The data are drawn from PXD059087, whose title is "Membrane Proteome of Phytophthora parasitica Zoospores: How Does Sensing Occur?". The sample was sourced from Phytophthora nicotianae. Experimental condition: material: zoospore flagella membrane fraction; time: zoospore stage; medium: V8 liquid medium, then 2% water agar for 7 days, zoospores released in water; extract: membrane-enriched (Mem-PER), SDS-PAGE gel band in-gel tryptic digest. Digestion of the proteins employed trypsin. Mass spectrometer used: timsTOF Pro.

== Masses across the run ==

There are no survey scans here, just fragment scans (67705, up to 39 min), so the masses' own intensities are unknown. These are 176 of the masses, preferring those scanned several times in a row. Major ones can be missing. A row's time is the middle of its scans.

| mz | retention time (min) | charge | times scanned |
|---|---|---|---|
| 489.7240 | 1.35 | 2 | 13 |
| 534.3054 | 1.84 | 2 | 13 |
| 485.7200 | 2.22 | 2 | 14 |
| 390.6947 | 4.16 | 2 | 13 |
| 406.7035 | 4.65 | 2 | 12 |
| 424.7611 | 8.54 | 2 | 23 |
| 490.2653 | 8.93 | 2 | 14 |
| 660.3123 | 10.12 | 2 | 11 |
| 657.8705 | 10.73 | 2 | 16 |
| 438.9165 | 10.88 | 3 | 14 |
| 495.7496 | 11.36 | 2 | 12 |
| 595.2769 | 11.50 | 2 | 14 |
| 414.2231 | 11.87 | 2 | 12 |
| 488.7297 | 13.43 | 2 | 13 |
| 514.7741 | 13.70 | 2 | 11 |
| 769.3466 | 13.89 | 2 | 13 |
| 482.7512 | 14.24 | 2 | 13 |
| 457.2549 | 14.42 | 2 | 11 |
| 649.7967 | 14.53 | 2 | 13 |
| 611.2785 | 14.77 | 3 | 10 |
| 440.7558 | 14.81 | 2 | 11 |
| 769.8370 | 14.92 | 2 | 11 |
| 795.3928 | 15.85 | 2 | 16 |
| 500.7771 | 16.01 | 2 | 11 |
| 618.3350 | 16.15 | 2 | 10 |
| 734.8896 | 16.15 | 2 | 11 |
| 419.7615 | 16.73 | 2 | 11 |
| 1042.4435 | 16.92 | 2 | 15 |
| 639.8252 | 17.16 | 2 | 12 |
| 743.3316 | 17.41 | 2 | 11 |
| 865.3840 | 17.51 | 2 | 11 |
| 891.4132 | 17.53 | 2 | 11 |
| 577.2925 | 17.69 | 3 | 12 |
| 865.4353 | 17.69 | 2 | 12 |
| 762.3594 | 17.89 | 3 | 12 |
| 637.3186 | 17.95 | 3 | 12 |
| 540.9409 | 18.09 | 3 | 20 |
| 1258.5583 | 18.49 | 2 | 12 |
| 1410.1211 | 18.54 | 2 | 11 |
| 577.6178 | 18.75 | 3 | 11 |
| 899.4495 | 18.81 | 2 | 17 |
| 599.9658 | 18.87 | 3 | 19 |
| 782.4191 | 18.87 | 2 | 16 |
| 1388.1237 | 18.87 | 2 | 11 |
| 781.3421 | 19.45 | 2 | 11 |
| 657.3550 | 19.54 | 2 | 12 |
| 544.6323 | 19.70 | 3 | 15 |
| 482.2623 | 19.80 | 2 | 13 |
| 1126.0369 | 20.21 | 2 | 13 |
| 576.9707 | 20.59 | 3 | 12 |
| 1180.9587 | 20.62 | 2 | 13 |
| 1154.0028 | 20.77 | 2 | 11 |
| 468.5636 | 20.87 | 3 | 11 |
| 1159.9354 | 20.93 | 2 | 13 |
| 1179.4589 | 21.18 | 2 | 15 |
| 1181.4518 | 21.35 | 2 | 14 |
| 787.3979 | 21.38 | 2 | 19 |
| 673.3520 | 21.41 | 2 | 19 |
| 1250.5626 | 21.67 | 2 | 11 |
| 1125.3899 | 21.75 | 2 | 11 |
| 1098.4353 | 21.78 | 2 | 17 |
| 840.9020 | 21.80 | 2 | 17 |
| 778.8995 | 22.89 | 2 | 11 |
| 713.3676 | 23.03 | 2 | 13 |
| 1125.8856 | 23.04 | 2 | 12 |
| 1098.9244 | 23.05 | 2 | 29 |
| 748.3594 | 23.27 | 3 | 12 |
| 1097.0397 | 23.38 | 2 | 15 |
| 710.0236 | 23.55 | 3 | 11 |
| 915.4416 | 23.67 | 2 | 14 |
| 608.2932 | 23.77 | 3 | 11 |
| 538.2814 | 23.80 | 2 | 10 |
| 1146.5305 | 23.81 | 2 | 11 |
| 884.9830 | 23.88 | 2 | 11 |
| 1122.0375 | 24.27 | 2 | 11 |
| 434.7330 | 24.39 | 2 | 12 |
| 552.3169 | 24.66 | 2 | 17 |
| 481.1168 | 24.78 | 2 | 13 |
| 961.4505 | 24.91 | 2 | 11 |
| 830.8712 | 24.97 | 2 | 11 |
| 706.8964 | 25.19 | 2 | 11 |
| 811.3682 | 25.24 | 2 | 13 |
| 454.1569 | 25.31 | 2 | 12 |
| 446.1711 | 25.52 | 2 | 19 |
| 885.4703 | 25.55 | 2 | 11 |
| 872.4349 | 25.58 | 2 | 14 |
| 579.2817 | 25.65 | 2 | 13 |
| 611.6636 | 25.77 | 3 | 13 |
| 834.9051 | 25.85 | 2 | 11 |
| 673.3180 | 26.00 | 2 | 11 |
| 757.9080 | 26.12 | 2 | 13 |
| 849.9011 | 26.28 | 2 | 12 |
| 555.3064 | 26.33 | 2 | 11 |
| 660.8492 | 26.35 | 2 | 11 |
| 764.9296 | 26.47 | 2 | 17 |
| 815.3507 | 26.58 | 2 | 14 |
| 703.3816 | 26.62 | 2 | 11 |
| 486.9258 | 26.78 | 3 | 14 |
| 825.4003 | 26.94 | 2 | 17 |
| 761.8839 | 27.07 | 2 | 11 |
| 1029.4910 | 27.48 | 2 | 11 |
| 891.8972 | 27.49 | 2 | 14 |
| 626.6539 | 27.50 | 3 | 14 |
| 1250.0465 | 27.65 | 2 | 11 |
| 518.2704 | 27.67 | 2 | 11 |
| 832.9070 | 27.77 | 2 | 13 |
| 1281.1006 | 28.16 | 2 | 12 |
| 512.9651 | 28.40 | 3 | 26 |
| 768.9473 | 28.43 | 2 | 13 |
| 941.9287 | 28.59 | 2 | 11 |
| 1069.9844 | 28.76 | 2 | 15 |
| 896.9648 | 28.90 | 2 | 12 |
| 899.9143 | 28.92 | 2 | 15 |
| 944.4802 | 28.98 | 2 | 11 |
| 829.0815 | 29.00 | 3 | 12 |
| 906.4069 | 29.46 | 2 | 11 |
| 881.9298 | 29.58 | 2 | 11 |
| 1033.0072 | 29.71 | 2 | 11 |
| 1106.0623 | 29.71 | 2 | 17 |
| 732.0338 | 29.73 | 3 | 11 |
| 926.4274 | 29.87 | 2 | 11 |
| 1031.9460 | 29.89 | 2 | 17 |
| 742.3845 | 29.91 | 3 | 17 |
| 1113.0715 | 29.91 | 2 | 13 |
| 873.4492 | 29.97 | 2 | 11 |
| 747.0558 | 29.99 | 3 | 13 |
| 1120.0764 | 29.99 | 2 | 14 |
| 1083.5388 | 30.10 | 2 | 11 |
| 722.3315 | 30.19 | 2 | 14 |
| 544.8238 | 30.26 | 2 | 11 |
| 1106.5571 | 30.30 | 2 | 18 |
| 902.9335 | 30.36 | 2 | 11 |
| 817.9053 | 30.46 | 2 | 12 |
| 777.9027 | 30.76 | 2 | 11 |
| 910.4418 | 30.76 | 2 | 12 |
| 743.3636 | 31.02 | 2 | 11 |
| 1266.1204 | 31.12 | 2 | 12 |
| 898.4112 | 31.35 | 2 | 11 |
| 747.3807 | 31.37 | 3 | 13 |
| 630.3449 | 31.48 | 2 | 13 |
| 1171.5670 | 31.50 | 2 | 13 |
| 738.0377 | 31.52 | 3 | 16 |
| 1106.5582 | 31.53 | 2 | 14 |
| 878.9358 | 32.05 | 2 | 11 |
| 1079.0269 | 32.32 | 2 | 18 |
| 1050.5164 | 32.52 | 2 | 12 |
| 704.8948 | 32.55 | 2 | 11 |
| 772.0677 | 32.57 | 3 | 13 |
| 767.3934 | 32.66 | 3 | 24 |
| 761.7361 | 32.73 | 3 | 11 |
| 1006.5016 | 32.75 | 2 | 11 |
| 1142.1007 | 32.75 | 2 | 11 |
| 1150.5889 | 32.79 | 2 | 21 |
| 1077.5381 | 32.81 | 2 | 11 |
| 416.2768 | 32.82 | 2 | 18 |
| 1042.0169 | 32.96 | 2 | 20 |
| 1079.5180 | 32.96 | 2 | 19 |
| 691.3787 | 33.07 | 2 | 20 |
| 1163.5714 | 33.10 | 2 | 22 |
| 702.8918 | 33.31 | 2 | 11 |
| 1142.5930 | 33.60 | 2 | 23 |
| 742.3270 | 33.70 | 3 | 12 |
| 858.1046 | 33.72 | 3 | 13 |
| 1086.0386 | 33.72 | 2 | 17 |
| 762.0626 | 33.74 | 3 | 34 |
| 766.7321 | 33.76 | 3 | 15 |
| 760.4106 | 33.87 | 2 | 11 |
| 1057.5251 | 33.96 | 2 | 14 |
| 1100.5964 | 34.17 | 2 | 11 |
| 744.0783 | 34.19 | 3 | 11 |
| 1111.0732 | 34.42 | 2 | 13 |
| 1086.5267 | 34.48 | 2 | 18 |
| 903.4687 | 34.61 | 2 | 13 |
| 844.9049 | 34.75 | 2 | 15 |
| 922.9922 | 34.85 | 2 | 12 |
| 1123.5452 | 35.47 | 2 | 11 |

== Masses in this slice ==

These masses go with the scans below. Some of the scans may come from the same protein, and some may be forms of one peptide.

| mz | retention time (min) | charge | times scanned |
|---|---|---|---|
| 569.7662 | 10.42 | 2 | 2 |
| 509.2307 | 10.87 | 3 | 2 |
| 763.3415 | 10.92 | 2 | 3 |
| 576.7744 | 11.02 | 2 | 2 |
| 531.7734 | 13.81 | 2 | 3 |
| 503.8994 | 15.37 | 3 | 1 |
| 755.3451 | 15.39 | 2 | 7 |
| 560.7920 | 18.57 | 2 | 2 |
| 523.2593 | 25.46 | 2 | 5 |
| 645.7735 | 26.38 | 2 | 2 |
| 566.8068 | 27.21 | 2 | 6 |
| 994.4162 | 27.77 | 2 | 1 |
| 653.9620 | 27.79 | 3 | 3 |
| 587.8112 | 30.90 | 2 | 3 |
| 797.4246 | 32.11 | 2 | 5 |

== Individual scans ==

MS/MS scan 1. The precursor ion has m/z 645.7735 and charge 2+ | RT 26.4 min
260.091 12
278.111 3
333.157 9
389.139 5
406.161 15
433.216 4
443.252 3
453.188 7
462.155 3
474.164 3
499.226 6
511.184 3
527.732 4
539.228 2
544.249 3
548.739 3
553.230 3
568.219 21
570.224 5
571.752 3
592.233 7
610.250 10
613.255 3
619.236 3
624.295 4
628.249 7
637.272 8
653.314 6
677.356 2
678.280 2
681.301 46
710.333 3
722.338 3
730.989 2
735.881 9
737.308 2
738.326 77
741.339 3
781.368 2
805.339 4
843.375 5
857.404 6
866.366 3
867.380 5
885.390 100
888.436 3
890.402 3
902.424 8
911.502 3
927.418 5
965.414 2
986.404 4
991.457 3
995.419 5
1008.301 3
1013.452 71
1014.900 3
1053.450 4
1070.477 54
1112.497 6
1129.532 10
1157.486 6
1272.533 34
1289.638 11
Annotated peaks: 260.091 -> y(3)-H2O, 333.157 -> internal GFQ, 389.139 -> y(4)-NH3, 406.161 -> y(4), 453.188 -> b(3), 553.230 -> y(5), 568.219 -> b(4), 592.233 -> y(6)-H2O, 610.250 -> y(6), 637.272 -> precursor-NH3 2+, 681.301 -> b(5), 710.333 -> a(6), 738.326 -> b(6), 857.404 -> a(7), 867.380 -> b(7)-H2O, 885.390 -> b(7), 1013.452 -> b(8), 1053.450 -> b(9)-NH3, 1070.477 -> b(9)
Peptide call: HWEDIGFQGSD 99%

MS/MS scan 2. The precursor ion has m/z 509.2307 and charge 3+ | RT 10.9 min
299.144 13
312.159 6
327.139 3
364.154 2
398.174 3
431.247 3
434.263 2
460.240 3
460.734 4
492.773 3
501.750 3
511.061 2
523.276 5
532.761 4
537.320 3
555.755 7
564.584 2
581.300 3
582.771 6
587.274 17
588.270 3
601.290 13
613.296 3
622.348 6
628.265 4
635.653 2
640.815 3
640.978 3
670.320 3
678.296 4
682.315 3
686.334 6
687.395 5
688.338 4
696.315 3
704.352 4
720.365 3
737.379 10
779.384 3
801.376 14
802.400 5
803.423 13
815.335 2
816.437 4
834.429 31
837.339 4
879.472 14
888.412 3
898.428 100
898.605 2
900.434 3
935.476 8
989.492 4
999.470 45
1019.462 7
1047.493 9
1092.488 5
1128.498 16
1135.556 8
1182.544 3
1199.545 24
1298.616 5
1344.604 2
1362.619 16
Annotated peaks: 299.144 -> a(2), 312.159 -> internal PDV, 327.139 -> b(2), 364.154 -> internal YAE, 398.174 -> b(3), 523.276 -> y(4)-CH4SO, 555.755 -> y(9)-H2O 2+, 587.274 -> y(4), 622.348 -> y(5)-CH4SO, 628.265 -> b(5), 686.334 -> y(5), 801.376 -> y(6), 834.429 -> y(7)-CH4SO, 898.428 -> y(7), 935.476 -> y(8)-CH4SO, 999.470 -> y(8), 1128.498 -> y(9), 1135.556 -> y(10)-CH4SO, 1182.544 -> y(10)-NH3, 1199.545 -> y(10), 1298.616 -> y(11)-CH4SO, 1344.604 -> y(11)-H2O, 1362.619 -> y(11)
Peptide call: YYAETPDVM(+15.99)QHR 99%

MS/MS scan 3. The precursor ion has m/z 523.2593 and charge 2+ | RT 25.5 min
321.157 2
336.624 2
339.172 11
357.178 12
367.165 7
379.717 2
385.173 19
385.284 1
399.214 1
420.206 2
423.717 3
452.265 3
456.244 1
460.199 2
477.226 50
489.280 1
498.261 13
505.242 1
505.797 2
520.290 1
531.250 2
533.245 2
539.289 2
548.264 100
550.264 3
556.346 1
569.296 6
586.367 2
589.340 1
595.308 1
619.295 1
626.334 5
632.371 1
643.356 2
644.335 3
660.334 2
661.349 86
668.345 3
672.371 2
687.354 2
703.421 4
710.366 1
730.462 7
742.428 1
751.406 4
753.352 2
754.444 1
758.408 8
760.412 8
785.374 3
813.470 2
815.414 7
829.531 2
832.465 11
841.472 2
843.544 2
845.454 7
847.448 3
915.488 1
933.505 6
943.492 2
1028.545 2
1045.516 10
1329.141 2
Annotated peaks: 357.178 -> a(4), 367.165 -> b(4)-H2O, 385.173 -> b(4), 420.206 -> y(3), 460.199 -> y(4)-NH3, 477.226 -> y(4), 498.261 -> b(5), 548.264 -> y(5), 569.296 -> b(6), 661.349 -> y(6), 760.412 -> y(7), 847.448 -> y(8), 1045.516 -> precursor
Peptide call: (-17.03)-QSSVLAGMNR 99%

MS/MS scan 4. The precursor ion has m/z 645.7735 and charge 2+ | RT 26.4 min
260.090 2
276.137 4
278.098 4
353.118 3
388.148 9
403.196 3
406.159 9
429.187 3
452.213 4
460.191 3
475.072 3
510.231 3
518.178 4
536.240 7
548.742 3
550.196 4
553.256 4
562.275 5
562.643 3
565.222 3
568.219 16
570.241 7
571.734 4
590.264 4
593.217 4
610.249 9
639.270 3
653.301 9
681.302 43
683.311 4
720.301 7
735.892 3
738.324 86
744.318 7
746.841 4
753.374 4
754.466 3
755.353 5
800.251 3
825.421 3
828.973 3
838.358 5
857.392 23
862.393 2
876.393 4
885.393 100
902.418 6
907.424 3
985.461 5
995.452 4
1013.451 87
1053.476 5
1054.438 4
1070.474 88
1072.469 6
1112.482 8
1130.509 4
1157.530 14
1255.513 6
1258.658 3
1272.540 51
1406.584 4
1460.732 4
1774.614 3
Same precursor as scan 1 and at about the same time. Shared peaks include that scan's b(4), b(5), b(6), b(7), b(8), b(9), y(4) and y(6).
Annotated peaks: 260.090 -> y(3)-H2O, 276.137 -> internal FQ, 278.098 -> y(3), 388.148 -> y(4)-H2O, 406.159 -> y(4), 568.219 -> b(4), 593.217 -> y(6)-NH3, 610.249 -> y(6), 681.302 -> b(5), 738.324 -> b(6), 838.358 -> y(8), 857.392 -> a(7), 885.393 -> b(7), 985.461 -> a(8), 1013.451 -> b(8), 1070.474 -> b(9)
Peptide call: HWEDIGFQGSD 99%

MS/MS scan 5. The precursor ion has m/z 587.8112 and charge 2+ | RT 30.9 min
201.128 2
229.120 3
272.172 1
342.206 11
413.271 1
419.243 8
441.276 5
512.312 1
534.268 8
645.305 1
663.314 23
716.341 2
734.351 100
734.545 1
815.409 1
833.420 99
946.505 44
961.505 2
Annotated peaks: 229.120 -> b(2), 272.172 -> y(2), 342.206 -> b(3), 419.243 -> y(3), 441.276 -> b(4), 512.312 -> b(5), 534.268 -> y(4), 645.305 -> y(5)-H2O, 663.314 -> y(5), 716.341 -> y(6)-H2O, 734.351 -> y(6), 815.409 -> y(7)-H2O, 833.420 -> y(7), 946.505 -> y(8)
Peptide call: DIIVAEDFPR 99%

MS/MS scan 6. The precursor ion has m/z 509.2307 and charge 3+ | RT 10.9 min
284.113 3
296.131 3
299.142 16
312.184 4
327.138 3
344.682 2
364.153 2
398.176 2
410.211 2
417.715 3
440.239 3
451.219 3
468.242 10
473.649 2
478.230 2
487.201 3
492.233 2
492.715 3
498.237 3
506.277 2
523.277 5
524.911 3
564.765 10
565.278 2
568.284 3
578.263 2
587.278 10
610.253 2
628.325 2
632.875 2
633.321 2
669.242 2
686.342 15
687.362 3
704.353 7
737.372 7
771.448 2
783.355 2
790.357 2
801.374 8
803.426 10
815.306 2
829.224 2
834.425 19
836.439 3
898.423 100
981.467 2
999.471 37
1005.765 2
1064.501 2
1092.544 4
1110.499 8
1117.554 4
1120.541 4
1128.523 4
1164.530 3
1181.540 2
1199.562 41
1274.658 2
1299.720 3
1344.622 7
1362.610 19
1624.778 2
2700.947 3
The same precursor as scan 2 and at about the same time. Shared peaks include that scan's y(4), y(5), y(6), y(7), y(8), y(9), y(10) and y(11).
Annotated peaks: 299.142 -> a(2), 312.184 -> y(2), 327.138 -> b(2), 364.153 -> internal YAE, 398.176 -> b(3), 440.239 -> y(3), 523.277 -> y(4)-CH4SO, 564.765 -> y(9) 2+, 587.278 -> y(4), 610.253 -> b(5)-H2O, 686.342 -> y(5), 737.372 -> y(6)-CH4SO, 783.355 -> y(6)-H2O, 801.374 -> y(6), 834.425 -> y(7)-CH4SO, 898.423 -> y(7), 981.467 -> y(8)-H2O, 999.471 -> y(8), 1110.499 -> y(9)-H2O, 1128.523 -> y(9), 1181.540 -> y(10)-H2O, 1199.562 -> y(10), 1344.622 -> y(11)-H2O, 1362.610 -> y(11)
Peptide call: YYAETPDVM(+15.99)QHR 99%

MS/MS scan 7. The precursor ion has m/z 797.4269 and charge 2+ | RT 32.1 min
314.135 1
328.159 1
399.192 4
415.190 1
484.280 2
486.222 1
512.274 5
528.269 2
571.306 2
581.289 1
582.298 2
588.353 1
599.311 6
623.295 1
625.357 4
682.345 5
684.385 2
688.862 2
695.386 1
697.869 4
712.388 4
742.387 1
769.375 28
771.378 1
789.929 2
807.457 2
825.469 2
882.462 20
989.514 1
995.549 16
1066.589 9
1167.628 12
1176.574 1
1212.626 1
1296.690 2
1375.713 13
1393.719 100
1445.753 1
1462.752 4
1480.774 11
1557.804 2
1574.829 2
Annotated peaks: 314.135 -> internal SPE, 399.192 -> internal PETA, 512.274 -> internal PETAL, 528.269 -> b(5), 581.289 -> b(6)-H2O, 599.311 -> b(6), 625.357 -> internal PETALI, 682.345 -> y(6), 688.862 -> y(13)-NH3 2+, 712.388 -> b(7), 769.375 -> y(7), 807.457 -> b(8)-H2O, 825.469 -> b(8), 882.462 -> y(8), 995.549 -> y(9), 1066.589 -> y(10), 1167.628 -> y(11), 1296.690 -> y(12), 1375.713 -> y(13)-H2O, 1393.719 -> y(13), 1462.752 -> y(14)-H2O, 1480.774 -> y(14)
Peptide call: ISPETALISYTEAAK 99%

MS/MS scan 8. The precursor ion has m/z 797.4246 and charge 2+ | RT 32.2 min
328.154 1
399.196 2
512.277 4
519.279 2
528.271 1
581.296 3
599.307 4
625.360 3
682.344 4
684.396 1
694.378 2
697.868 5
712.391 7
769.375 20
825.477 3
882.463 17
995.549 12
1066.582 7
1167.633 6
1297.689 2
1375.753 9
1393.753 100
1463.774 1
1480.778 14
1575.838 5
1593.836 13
Same precursor as scan 7 and at about the same time. Shared peaks include scan 7's b(8), y(6), y(7), y(8), y(9), y(10), y(11) and y(14).
Annotated peaks: 328.154 -> internal PET, 512.277 -> internal PETAL, 519.279 -> y(5), 528.271 -> b(5), 581.296 -> b(6)-H2O, 599.307 -> b(6), 625.360 -> internal PETALI, 682.344 -> y(6), 684.396 -> a(7), 694.378 -> b(7)-H2O, 712.391 -> b(7), 769.375 -> y(7), 825.477 -> b(8), 882.463 -> y(8), 995.549 -> y(9), 1066.582 -> y(10), 1167.633 -> y(11), 1480.778 -> y(14)
Peptide call: ISPETALISYTEAAK 99%

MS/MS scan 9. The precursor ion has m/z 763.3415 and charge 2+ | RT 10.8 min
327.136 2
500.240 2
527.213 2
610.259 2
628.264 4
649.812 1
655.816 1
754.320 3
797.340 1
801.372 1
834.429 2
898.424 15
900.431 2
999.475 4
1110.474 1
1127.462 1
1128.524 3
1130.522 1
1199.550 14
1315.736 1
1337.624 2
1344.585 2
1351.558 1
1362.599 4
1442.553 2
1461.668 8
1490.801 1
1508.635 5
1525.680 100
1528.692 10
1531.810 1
Same neutral mass as scan 2, in a different charge state and at about the same time. Shared peaks include scan 2's b(2), b(5), y(6), y(7), y(8), y(10) and y(11).
Annotated peaks: 327.136 -> b(2), 500.240 -> y(8) 2+, 527.213 -> b(4), 610.259 -> b(5)-H2O, 628.264 -> b(5), 801.372 -> y(6), 834.429 -> y(7)-CH4SO, 898.424 -> y(7), 999.475 -> y(8), 1128.524 -> y(9), 1199.550 -> y(10), 1351.558 -> b(11), 1362.599 -> y(11), 1525.680 -> precursor
Peptide call: YYAETPDVM(+15.99)QHR 99%

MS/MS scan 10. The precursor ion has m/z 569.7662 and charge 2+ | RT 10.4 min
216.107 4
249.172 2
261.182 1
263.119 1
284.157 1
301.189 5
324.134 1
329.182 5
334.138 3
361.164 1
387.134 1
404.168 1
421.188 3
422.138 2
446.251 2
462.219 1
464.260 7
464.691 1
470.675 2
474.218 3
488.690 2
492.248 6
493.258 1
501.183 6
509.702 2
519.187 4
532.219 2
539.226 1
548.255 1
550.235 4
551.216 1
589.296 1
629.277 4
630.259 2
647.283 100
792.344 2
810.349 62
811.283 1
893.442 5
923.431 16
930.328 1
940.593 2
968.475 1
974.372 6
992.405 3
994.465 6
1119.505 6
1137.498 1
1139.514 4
Annotated peaks: 301.189 -> a(4), 329.182 -> b(4), 387.134 -> internal PEC(+57.02), 421.188 -> y(3), 462.219 -> y(7) 2+, 492.248 -> b(5), 532.219 -> y(4)-H2O, 550.235 -> y(4), 589.296 -> b(6), 629.277 -> y(5)-H2O, 630.259 -> y(5)-NH3, 647.283 -> y(5), 792.344 -> y(6)-H2O, 810.349 -> y(6), 923.431 -> y(7), 992.405 -> b(9), 994.465 -> y(8)
Peptide call: SGALYPEC(+57.02)NK 99%

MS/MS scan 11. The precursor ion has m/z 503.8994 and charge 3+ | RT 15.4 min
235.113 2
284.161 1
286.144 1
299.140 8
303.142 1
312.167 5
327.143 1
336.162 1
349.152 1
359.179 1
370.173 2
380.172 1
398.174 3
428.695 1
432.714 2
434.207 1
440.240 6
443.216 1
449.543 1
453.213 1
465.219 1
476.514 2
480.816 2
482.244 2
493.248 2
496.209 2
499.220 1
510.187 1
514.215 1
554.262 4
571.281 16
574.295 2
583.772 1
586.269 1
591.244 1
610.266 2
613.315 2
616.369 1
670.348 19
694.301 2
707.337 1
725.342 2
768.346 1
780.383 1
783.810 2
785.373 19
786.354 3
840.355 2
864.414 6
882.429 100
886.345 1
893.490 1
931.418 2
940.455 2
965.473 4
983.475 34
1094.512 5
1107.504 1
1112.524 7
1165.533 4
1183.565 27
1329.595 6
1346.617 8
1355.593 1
Relative to scan 9, the neutral mass is about 15.99 Da lighter. Moved by the same mass: that scan's y(6) to 785.373, y(7) to 882.429, y(8) to 983.475, y(9) to 1112.524, y(10) to 1183.565.
Annotated peaks: 286.144 -> y(4) 2+, 299.140 -> a(2), 359.179 -> internal VMQ, 370.173 -> a(3), 398.174 -> b(3), 432.714 -> y(7)-H2O 2+, 440.240 -> y(3), 449.543 -> y(11) 3+, 554.262 -> y(4)-NH3, 571.281 -> y(4), 583.772 -> y(10)-NH3 2+, 610.266 -> b(5)-H2O, 670.348 -> y(5), 768.346 -> y(6)-NH3, 785.373 -> y(6), 840.355 -> b(7), 864.414 -> y(7)-H2O, 882.429 -> y(7), 965.473 -> y(8)-H2O, 983.475 -> y(8), 1094.512 -> y(9)-H2O, 1112.524 -> y(9), 1165.533 -> y(10)-H2O, 1183.565 -> y(10), 1329.595 -> y(11)-NH3, 1346.617 -> y(11)
Peptide call: YYAETPDVMQHR 99%

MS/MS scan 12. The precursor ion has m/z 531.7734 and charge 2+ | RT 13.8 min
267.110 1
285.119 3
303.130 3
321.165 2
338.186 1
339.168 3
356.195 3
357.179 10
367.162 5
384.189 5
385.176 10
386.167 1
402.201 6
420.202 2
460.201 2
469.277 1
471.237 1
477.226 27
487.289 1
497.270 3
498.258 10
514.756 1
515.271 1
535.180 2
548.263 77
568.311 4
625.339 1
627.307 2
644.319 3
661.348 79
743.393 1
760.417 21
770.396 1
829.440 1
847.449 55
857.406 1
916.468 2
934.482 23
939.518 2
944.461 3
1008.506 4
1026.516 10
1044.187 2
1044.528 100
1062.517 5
Relative to scan 3, the neutral mass is about 17.03 Da heavier. Recurring here: that scan's y(3), y(4), y(5), y(6), y(7) and y(8). Shifted by that mass: that scan's b(4) to 402.201.
Annotated peaks: 285.119 -> b(3)-H2O, 303.130 -> b(3), 384.189 -> b(4)-H2O, 385.176 -> b(4)-NH3, 402.201 -> b(4), 420.202 -> y(3), 460.201 -> y(4)-NH3, 477.226 -> y(4), 497.270 -> b(5)-H2O, 498.258 -> b(5)-NH3, 548.263 -> y(5), 568.311 -> b(6)-H2O, 625.339 -> b(7)-H2O, 644.319 -> y(6)-NH3, 661.348 -> y(6), 743.393 -> y(7)-NH3, 760.417 -> y(7), 829.440 -> y(8)-H2O, 847.449 -> y(8), 916.468 -> y(9)-H2O, 934.482 -> y(9)
Peptide call: QSSVLAGMNR 99%

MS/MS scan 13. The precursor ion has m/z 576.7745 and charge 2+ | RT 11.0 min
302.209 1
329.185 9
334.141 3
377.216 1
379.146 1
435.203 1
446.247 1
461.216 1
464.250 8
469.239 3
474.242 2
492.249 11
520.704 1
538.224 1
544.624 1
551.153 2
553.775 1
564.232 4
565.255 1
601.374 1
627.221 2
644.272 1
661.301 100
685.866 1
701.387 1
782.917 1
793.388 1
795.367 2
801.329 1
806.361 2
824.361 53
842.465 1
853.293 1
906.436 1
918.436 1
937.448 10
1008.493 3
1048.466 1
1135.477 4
Against scan 10, the neutral mass is about 14.02 Da heavier. Recurring here: that scan's b(4) and b(5). Shifted by that mass: that scan's y(3) to 435.203, y(5) to 661.301, y(6) to 824.361, y(7) to 937.448, y(8) to 1008.493.
Annotated peaks: 329.185 -> b(4), 435.203 -> y(3), 464.250 -> a(5), 474.242 -> b(5)-H2O, 492.249 -> b(5), 644.272 -> y(5)-NH3, 661.301 -> y(5), 806.361 -> y(6)-H2O, 824.361 -> y(6), 937.448 -> y(7), 1008.493 -> y(8), 1048.466 -> y(9)-NH3
Peptide call: SGALYPEC(+71.04)NK 75%

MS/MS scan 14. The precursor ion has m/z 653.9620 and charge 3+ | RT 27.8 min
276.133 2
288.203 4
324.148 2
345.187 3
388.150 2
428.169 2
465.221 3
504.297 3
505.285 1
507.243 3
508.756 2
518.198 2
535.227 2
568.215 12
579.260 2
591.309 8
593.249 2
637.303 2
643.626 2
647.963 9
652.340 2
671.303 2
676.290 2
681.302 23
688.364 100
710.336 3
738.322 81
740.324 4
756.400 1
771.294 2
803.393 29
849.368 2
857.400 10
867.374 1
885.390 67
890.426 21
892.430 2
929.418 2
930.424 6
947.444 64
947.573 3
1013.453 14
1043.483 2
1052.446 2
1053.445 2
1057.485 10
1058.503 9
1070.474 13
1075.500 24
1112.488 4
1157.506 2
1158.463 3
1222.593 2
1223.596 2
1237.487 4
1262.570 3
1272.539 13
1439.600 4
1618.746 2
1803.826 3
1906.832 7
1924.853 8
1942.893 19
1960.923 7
Against scan 1, the neutral mass is about 669.33 Da heavier. Shared peaks include that scan's b(4), b(5), b(6), b(7), b(8) and b(9). Shifted by that mass: scan 1's y(4) to 1075.500 (y(10) here).
Annotated peaks: 276.133 -> internal FQ, 288.203 -> y(2), 324.148 -> b(2), 388.150 -> internal QGSD, 465.221 -> y(9)-H2O 2+, 568.215 -> b(4), 579.260 -> b(10) 2+, 591.309 -> y(5), 647.963 -> precursor-H2O 3+, 676.290 -> b(12)-H2O 2+, 681.302 -> b(5), 688.364 -> y(6), 738.322 -> b(6), 803.393 -> y(7), 857.400 -> a(7), 867.374 -> b(7)-H2O, 885.390 -> b(7), 890.426 -> y(8), 929.418 -> y(9)-H2O, 930.424 -> y(9)-NH3, 947.444 -> y(9), 1013.453 -> b(8), 1052.446 -> b(9)-H2O, 1053.445 -> b(9)-NH3, 1057.485 -> y(10)-H2O, 1070.474 -> b(9), 1075.500 -> y(10), 1157.506 -> b(10), 1222.593 -> y(11), 1223.596 -> y(11) M+1, 1262.570 -> y(12)-NH3, 1272.539 -> b(11), 1439.600 -> b(13)-NH3, 1618.746 -> y(15)-H2O
Peptide call: HWEDIGFQGSDPSTDLR 90%

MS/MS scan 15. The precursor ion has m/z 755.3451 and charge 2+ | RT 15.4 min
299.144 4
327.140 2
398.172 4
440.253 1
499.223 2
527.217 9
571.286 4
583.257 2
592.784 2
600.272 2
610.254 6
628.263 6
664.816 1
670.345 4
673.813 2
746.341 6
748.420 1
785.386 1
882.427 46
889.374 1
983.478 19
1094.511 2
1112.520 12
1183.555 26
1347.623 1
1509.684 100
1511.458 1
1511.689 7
The same neutral mass as scan 11, in a different charge state and at about the same time. Recurring here: scan 11's b(3), y(5), y(7), y(8), y(9) and y(10).
Annotated peaks: 299.144 -> a(2), 398.172 -> b(3), 499.223 -> a(4), 527.217 -> b(4), 600.272 -> a(5), 610.254 -> b(5)-H2O, 628.263 -> b(5), 664.816 -> y(11)-H2O 2+, 670.345 -> y(5), 673.813 -> y(11) 2+, 746.341 -> precursor-H2O 2+, 882.427 -> y(7), 983.478 -> y(8), 1094.511 -> y(9)-H2O, 1112.520 -> y(9), 1183.555 -> y(10), 1509.684 -> precursor
Peptide call: YYAETPDVMQHR 99%

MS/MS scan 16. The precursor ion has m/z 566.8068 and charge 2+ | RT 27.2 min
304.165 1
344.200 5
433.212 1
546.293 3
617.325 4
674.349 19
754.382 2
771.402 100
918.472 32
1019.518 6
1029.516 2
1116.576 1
Annotated peaks: 304.165 -> y(2), 344.200 -> b(3)-H2O, 433.212 -> y(3), 546.293 -> y(4), 617.325 -> y(5), 674.349 -> y(6), 754.382 -> y(7)-NH3, 771.402 -> y(7), 918.472 -> y(8), 1019.518 -> y(9)
Peptide call: LTFPGAIEER 99%

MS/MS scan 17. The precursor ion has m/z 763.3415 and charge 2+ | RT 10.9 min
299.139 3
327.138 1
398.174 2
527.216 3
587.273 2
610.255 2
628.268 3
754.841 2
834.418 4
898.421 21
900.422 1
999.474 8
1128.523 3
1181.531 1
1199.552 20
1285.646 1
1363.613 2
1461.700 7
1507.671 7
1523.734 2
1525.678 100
The same precursor as scan 9 and at about the same time. Recurring here: scan 9's b(2), b(4), b(5), y(7), y(8), y(9) and y(10).
Annotated peaks: 299.139 -> a(2), 327.138 -> b(2), 398.174 -> b(3), 527.216 -> b(4), 587.273 -> y(4), 610.255 -> b(5)-H2O, 628.268 -> b(5), 754.841 -> precursor-NH3 2+, 898.421 -> y(7), 999.474 -> y(8), 1128.523 -> y(9), 1181.531 -> y(10)-H2O, 1199.552 -> y(10), 1525.678 -> precursor
Peptide call: YYAETPDVM(+15.99)QHR 90%

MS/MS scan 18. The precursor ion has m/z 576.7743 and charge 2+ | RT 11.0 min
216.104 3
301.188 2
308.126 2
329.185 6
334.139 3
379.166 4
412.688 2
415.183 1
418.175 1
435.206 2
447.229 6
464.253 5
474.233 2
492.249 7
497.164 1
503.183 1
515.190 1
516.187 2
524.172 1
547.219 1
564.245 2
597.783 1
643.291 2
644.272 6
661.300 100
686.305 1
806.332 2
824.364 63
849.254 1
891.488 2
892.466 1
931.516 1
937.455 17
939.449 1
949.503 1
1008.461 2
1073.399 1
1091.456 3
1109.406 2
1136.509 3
Against scan 10, the neutral mass is about 14.02 Da heavier. Shared peaks include scan 10's b(4) and b(5). Moved by the same mass: scan 10's y(3) to 435.206, y(4) to 564.245, y(5) to 661.300, y(6) to 824.364, y(7) to 937.455.
Annotated peaks: 301.188 -> a(4), 329.185 -> b(4), 412.688 -> y(6) 2+, 418.175 -> y(3)-NH3, 435.206 -> y(3), 464.253 -> a(5), 474.233 -> b(5)-H2O, 492.249 -> b(5), 547.219 -> y(4)-NH3, 564.245 -> y(4), 643.291 -> y(5)-H2O, 644.272 -> y(5)-NH3, 661.300 -> y(5), 824.364 -> y(6), 937.455 -> y(7)
Peptide call: SGALYPEC(+71.04)NK 75%

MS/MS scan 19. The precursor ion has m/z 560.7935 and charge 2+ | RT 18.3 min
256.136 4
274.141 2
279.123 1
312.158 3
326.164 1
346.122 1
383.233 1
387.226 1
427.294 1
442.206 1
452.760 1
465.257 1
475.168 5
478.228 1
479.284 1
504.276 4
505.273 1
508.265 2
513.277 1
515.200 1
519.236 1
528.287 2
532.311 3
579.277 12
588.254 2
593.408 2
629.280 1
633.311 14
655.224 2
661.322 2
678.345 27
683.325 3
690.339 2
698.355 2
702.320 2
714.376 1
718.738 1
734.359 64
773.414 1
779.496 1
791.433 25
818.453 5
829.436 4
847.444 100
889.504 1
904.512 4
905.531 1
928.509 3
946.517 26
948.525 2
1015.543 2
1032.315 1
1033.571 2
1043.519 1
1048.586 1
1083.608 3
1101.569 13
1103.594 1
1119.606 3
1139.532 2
Annotated peaks: 274.141 -> b(3), 387.226 -> b(4), 475.168 -> internal TEDE, 633.311 -> y(5), 734.359 -> y(6), 829.436 -> y(7)-H2O, 847.444 -> y(7), 928.509 -> y(8)-H2O, 946.517 -> y(8), 1015.543 -> y(9)-H2O
Peptide call: SSVLTEDELK 95%

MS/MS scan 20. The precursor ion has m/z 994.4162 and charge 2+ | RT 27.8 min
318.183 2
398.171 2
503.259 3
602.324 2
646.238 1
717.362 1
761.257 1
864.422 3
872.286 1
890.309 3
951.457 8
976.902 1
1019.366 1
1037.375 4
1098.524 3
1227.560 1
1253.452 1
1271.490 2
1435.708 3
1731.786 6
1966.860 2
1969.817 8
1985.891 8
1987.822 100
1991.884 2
Annotated peaks: 318.183 -> y(3), 398.171 -> b(5)-H2O, 503.259 -> y(5), 602.324 -> y(6), 646.238 -> b(7), 717.362 -> y(7), 761.257 -> b(8), 864.422 -> y(8), 872.286 -> b(9)-H2O, 890.309 -> b(9), 951.457 -> y(9), 1019.366 -> b(10)-H2O, 1037.375 -> b(10), 1098.524 -> y(10), 1227.560 -> y(11), 1253.452 -> b(12)-H2O, 1271.490 -> b(12), 1987.822 -> precursor
Peptide call: AADSADDDEFSFDVNAGNK 99%

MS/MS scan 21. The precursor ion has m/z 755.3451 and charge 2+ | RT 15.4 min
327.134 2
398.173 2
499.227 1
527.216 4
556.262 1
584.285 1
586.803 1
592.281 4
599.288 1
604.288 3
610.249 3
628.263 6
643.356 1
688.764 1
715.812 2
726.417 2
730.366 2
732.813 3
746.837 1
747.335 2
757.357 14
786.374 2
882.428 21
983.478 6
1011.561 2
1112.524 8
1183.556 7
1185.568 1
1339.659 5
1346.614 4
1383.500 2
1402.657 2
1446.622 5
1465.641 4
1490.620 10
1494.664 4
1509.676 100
Same precursor as scan 15 and at about the same time. Shared peaks include that scan's b(3), b(4), b(5), y(7), y(8), y(9) and y(10).
Annotated peaks: 327.134 -> b(2), 398.173 -> b(3), 527.216 -> b(4), 592.281 -> y(10) 2+, 610.249 -> b(5)-H2O, 628.263 -> b(5), 746.837 -> precursor-NH3 2+, 747.335 -> precursor-NH3 2+ M+1, 882.428 -> y(7), 983.478 -> y(8), 1112.524 -> y(9), 1183.556 -> y(10), 1346.614 -> y(11), 1509.676 -> precursor
Peptide call: YYAETPDVMQHR 90%

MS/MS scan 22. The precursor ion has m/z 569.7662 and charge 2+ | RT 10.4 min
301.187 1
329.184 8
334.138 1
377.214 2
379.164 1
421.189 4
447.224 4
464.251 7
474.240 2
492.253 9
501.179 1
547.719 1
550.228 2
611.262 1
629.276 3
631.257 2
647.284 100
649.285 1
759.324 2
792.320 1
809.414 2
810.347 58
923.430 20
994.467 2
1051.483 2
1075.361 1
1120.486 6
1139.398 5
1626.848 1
Same precursor as scan 10 and at about the same time. Recurring here: that scan's b(4), b(5), y(3), y(4), y(5), y(6), y(7) and y(8).
Annotated peaks: 301.187 -> a(4), 329.184 -> b(4), 421.189 -> y(3), 464.251 -> a(5), 474.240 -> b(5)-H2O, 492.253 -> b(5), 501.179 -> internal PEC(+57.02)N, 550.228 -> y(4), 629.276 -> y(5)-H2O, 647.284 -> y(5), 792.320 -> y(6)-H2O, 810.347 -> y(6), 923.430 -> y(7), 994.467 -> y(8), 1051.483 -> y(9)
Peptide call: SGALYPEC(+57.02)NK 99%

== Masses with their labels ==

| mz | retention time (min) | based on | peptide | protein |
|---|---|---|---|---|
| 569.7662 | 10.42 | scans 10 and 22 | SGALYPEC(+57.02)NK | ELMO domain-containing protein (W2GHM1) |
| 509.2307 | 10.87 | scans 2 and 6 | YYAETPDVM(+15.99)QHR | ELMO domain-containing protein (W2GHM1) |
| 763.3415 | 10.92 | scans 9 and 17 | YYAETPDVM(+15.99)QHR | ELMO domain-containing protein (W2GHM1) |
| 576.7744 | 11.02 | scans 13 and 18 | SGALYPEC(+71.04)NK (uncertain) | ELMO domain-containing protein (W2GHM1), if the peptide is right |
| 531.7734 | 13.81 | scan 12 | QSSVLAGMNR | ELMO domain-containing protein (W2GHM1) |
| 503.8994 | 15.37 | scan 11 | YYAETPDVMQHR | ELMO domain-containing protein (W2GHM1) |
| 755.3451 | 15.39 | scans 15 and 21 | YYAETPDVMQHR | ELMO domain-containing protein (W2GHM1) |
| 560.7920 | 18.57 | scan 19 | SSVLTEDELK | ELMO domain-containing protein (W2GHM1) |
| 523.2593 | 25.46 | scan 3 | (-17.03)-QSSVLAGMNR | ELMO domain-containing protein (W2GHM1) |
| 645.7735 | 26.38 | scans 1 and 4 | HWEDIGFQGSD | ELMO domain-containing protein (W2GHM1) |
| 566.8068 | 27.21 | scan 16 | LTFPGAIEER | ELMO domain-containing protein (W2GHM1) |
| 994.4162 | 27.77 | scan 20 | AADSADDDEFSFDVNAGNK | ELMO domain-containing protein (W2GHM1) |
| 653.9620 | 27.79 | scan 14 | HWEDIGFQGSDPSTDLR | ELMO domain-containing protein (W2GHM1) |
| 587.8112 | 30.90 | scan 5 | DIIVAEDFPR | ELMO domain-containing protein (W2GHM1) |
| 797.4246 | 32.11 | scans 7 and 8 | ISPETALISYTEAAK | ELMO domain-containing protein (W2GHM1) |

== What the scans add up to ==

- Scans 1, 2, 3, 4, 5, 6, 7, 8, 9, 10, 11, 12, 14, 15, 16, 17, 19, 20, 21 and 22: 10 peptides of ELMO domain-containing protein (L915_12148, W2GHM1). These scans cover residues 472-500, 663-699, 711-720, 762-778 and 832-851 of its 938 residues. Scans 13 and 18 may belong here too.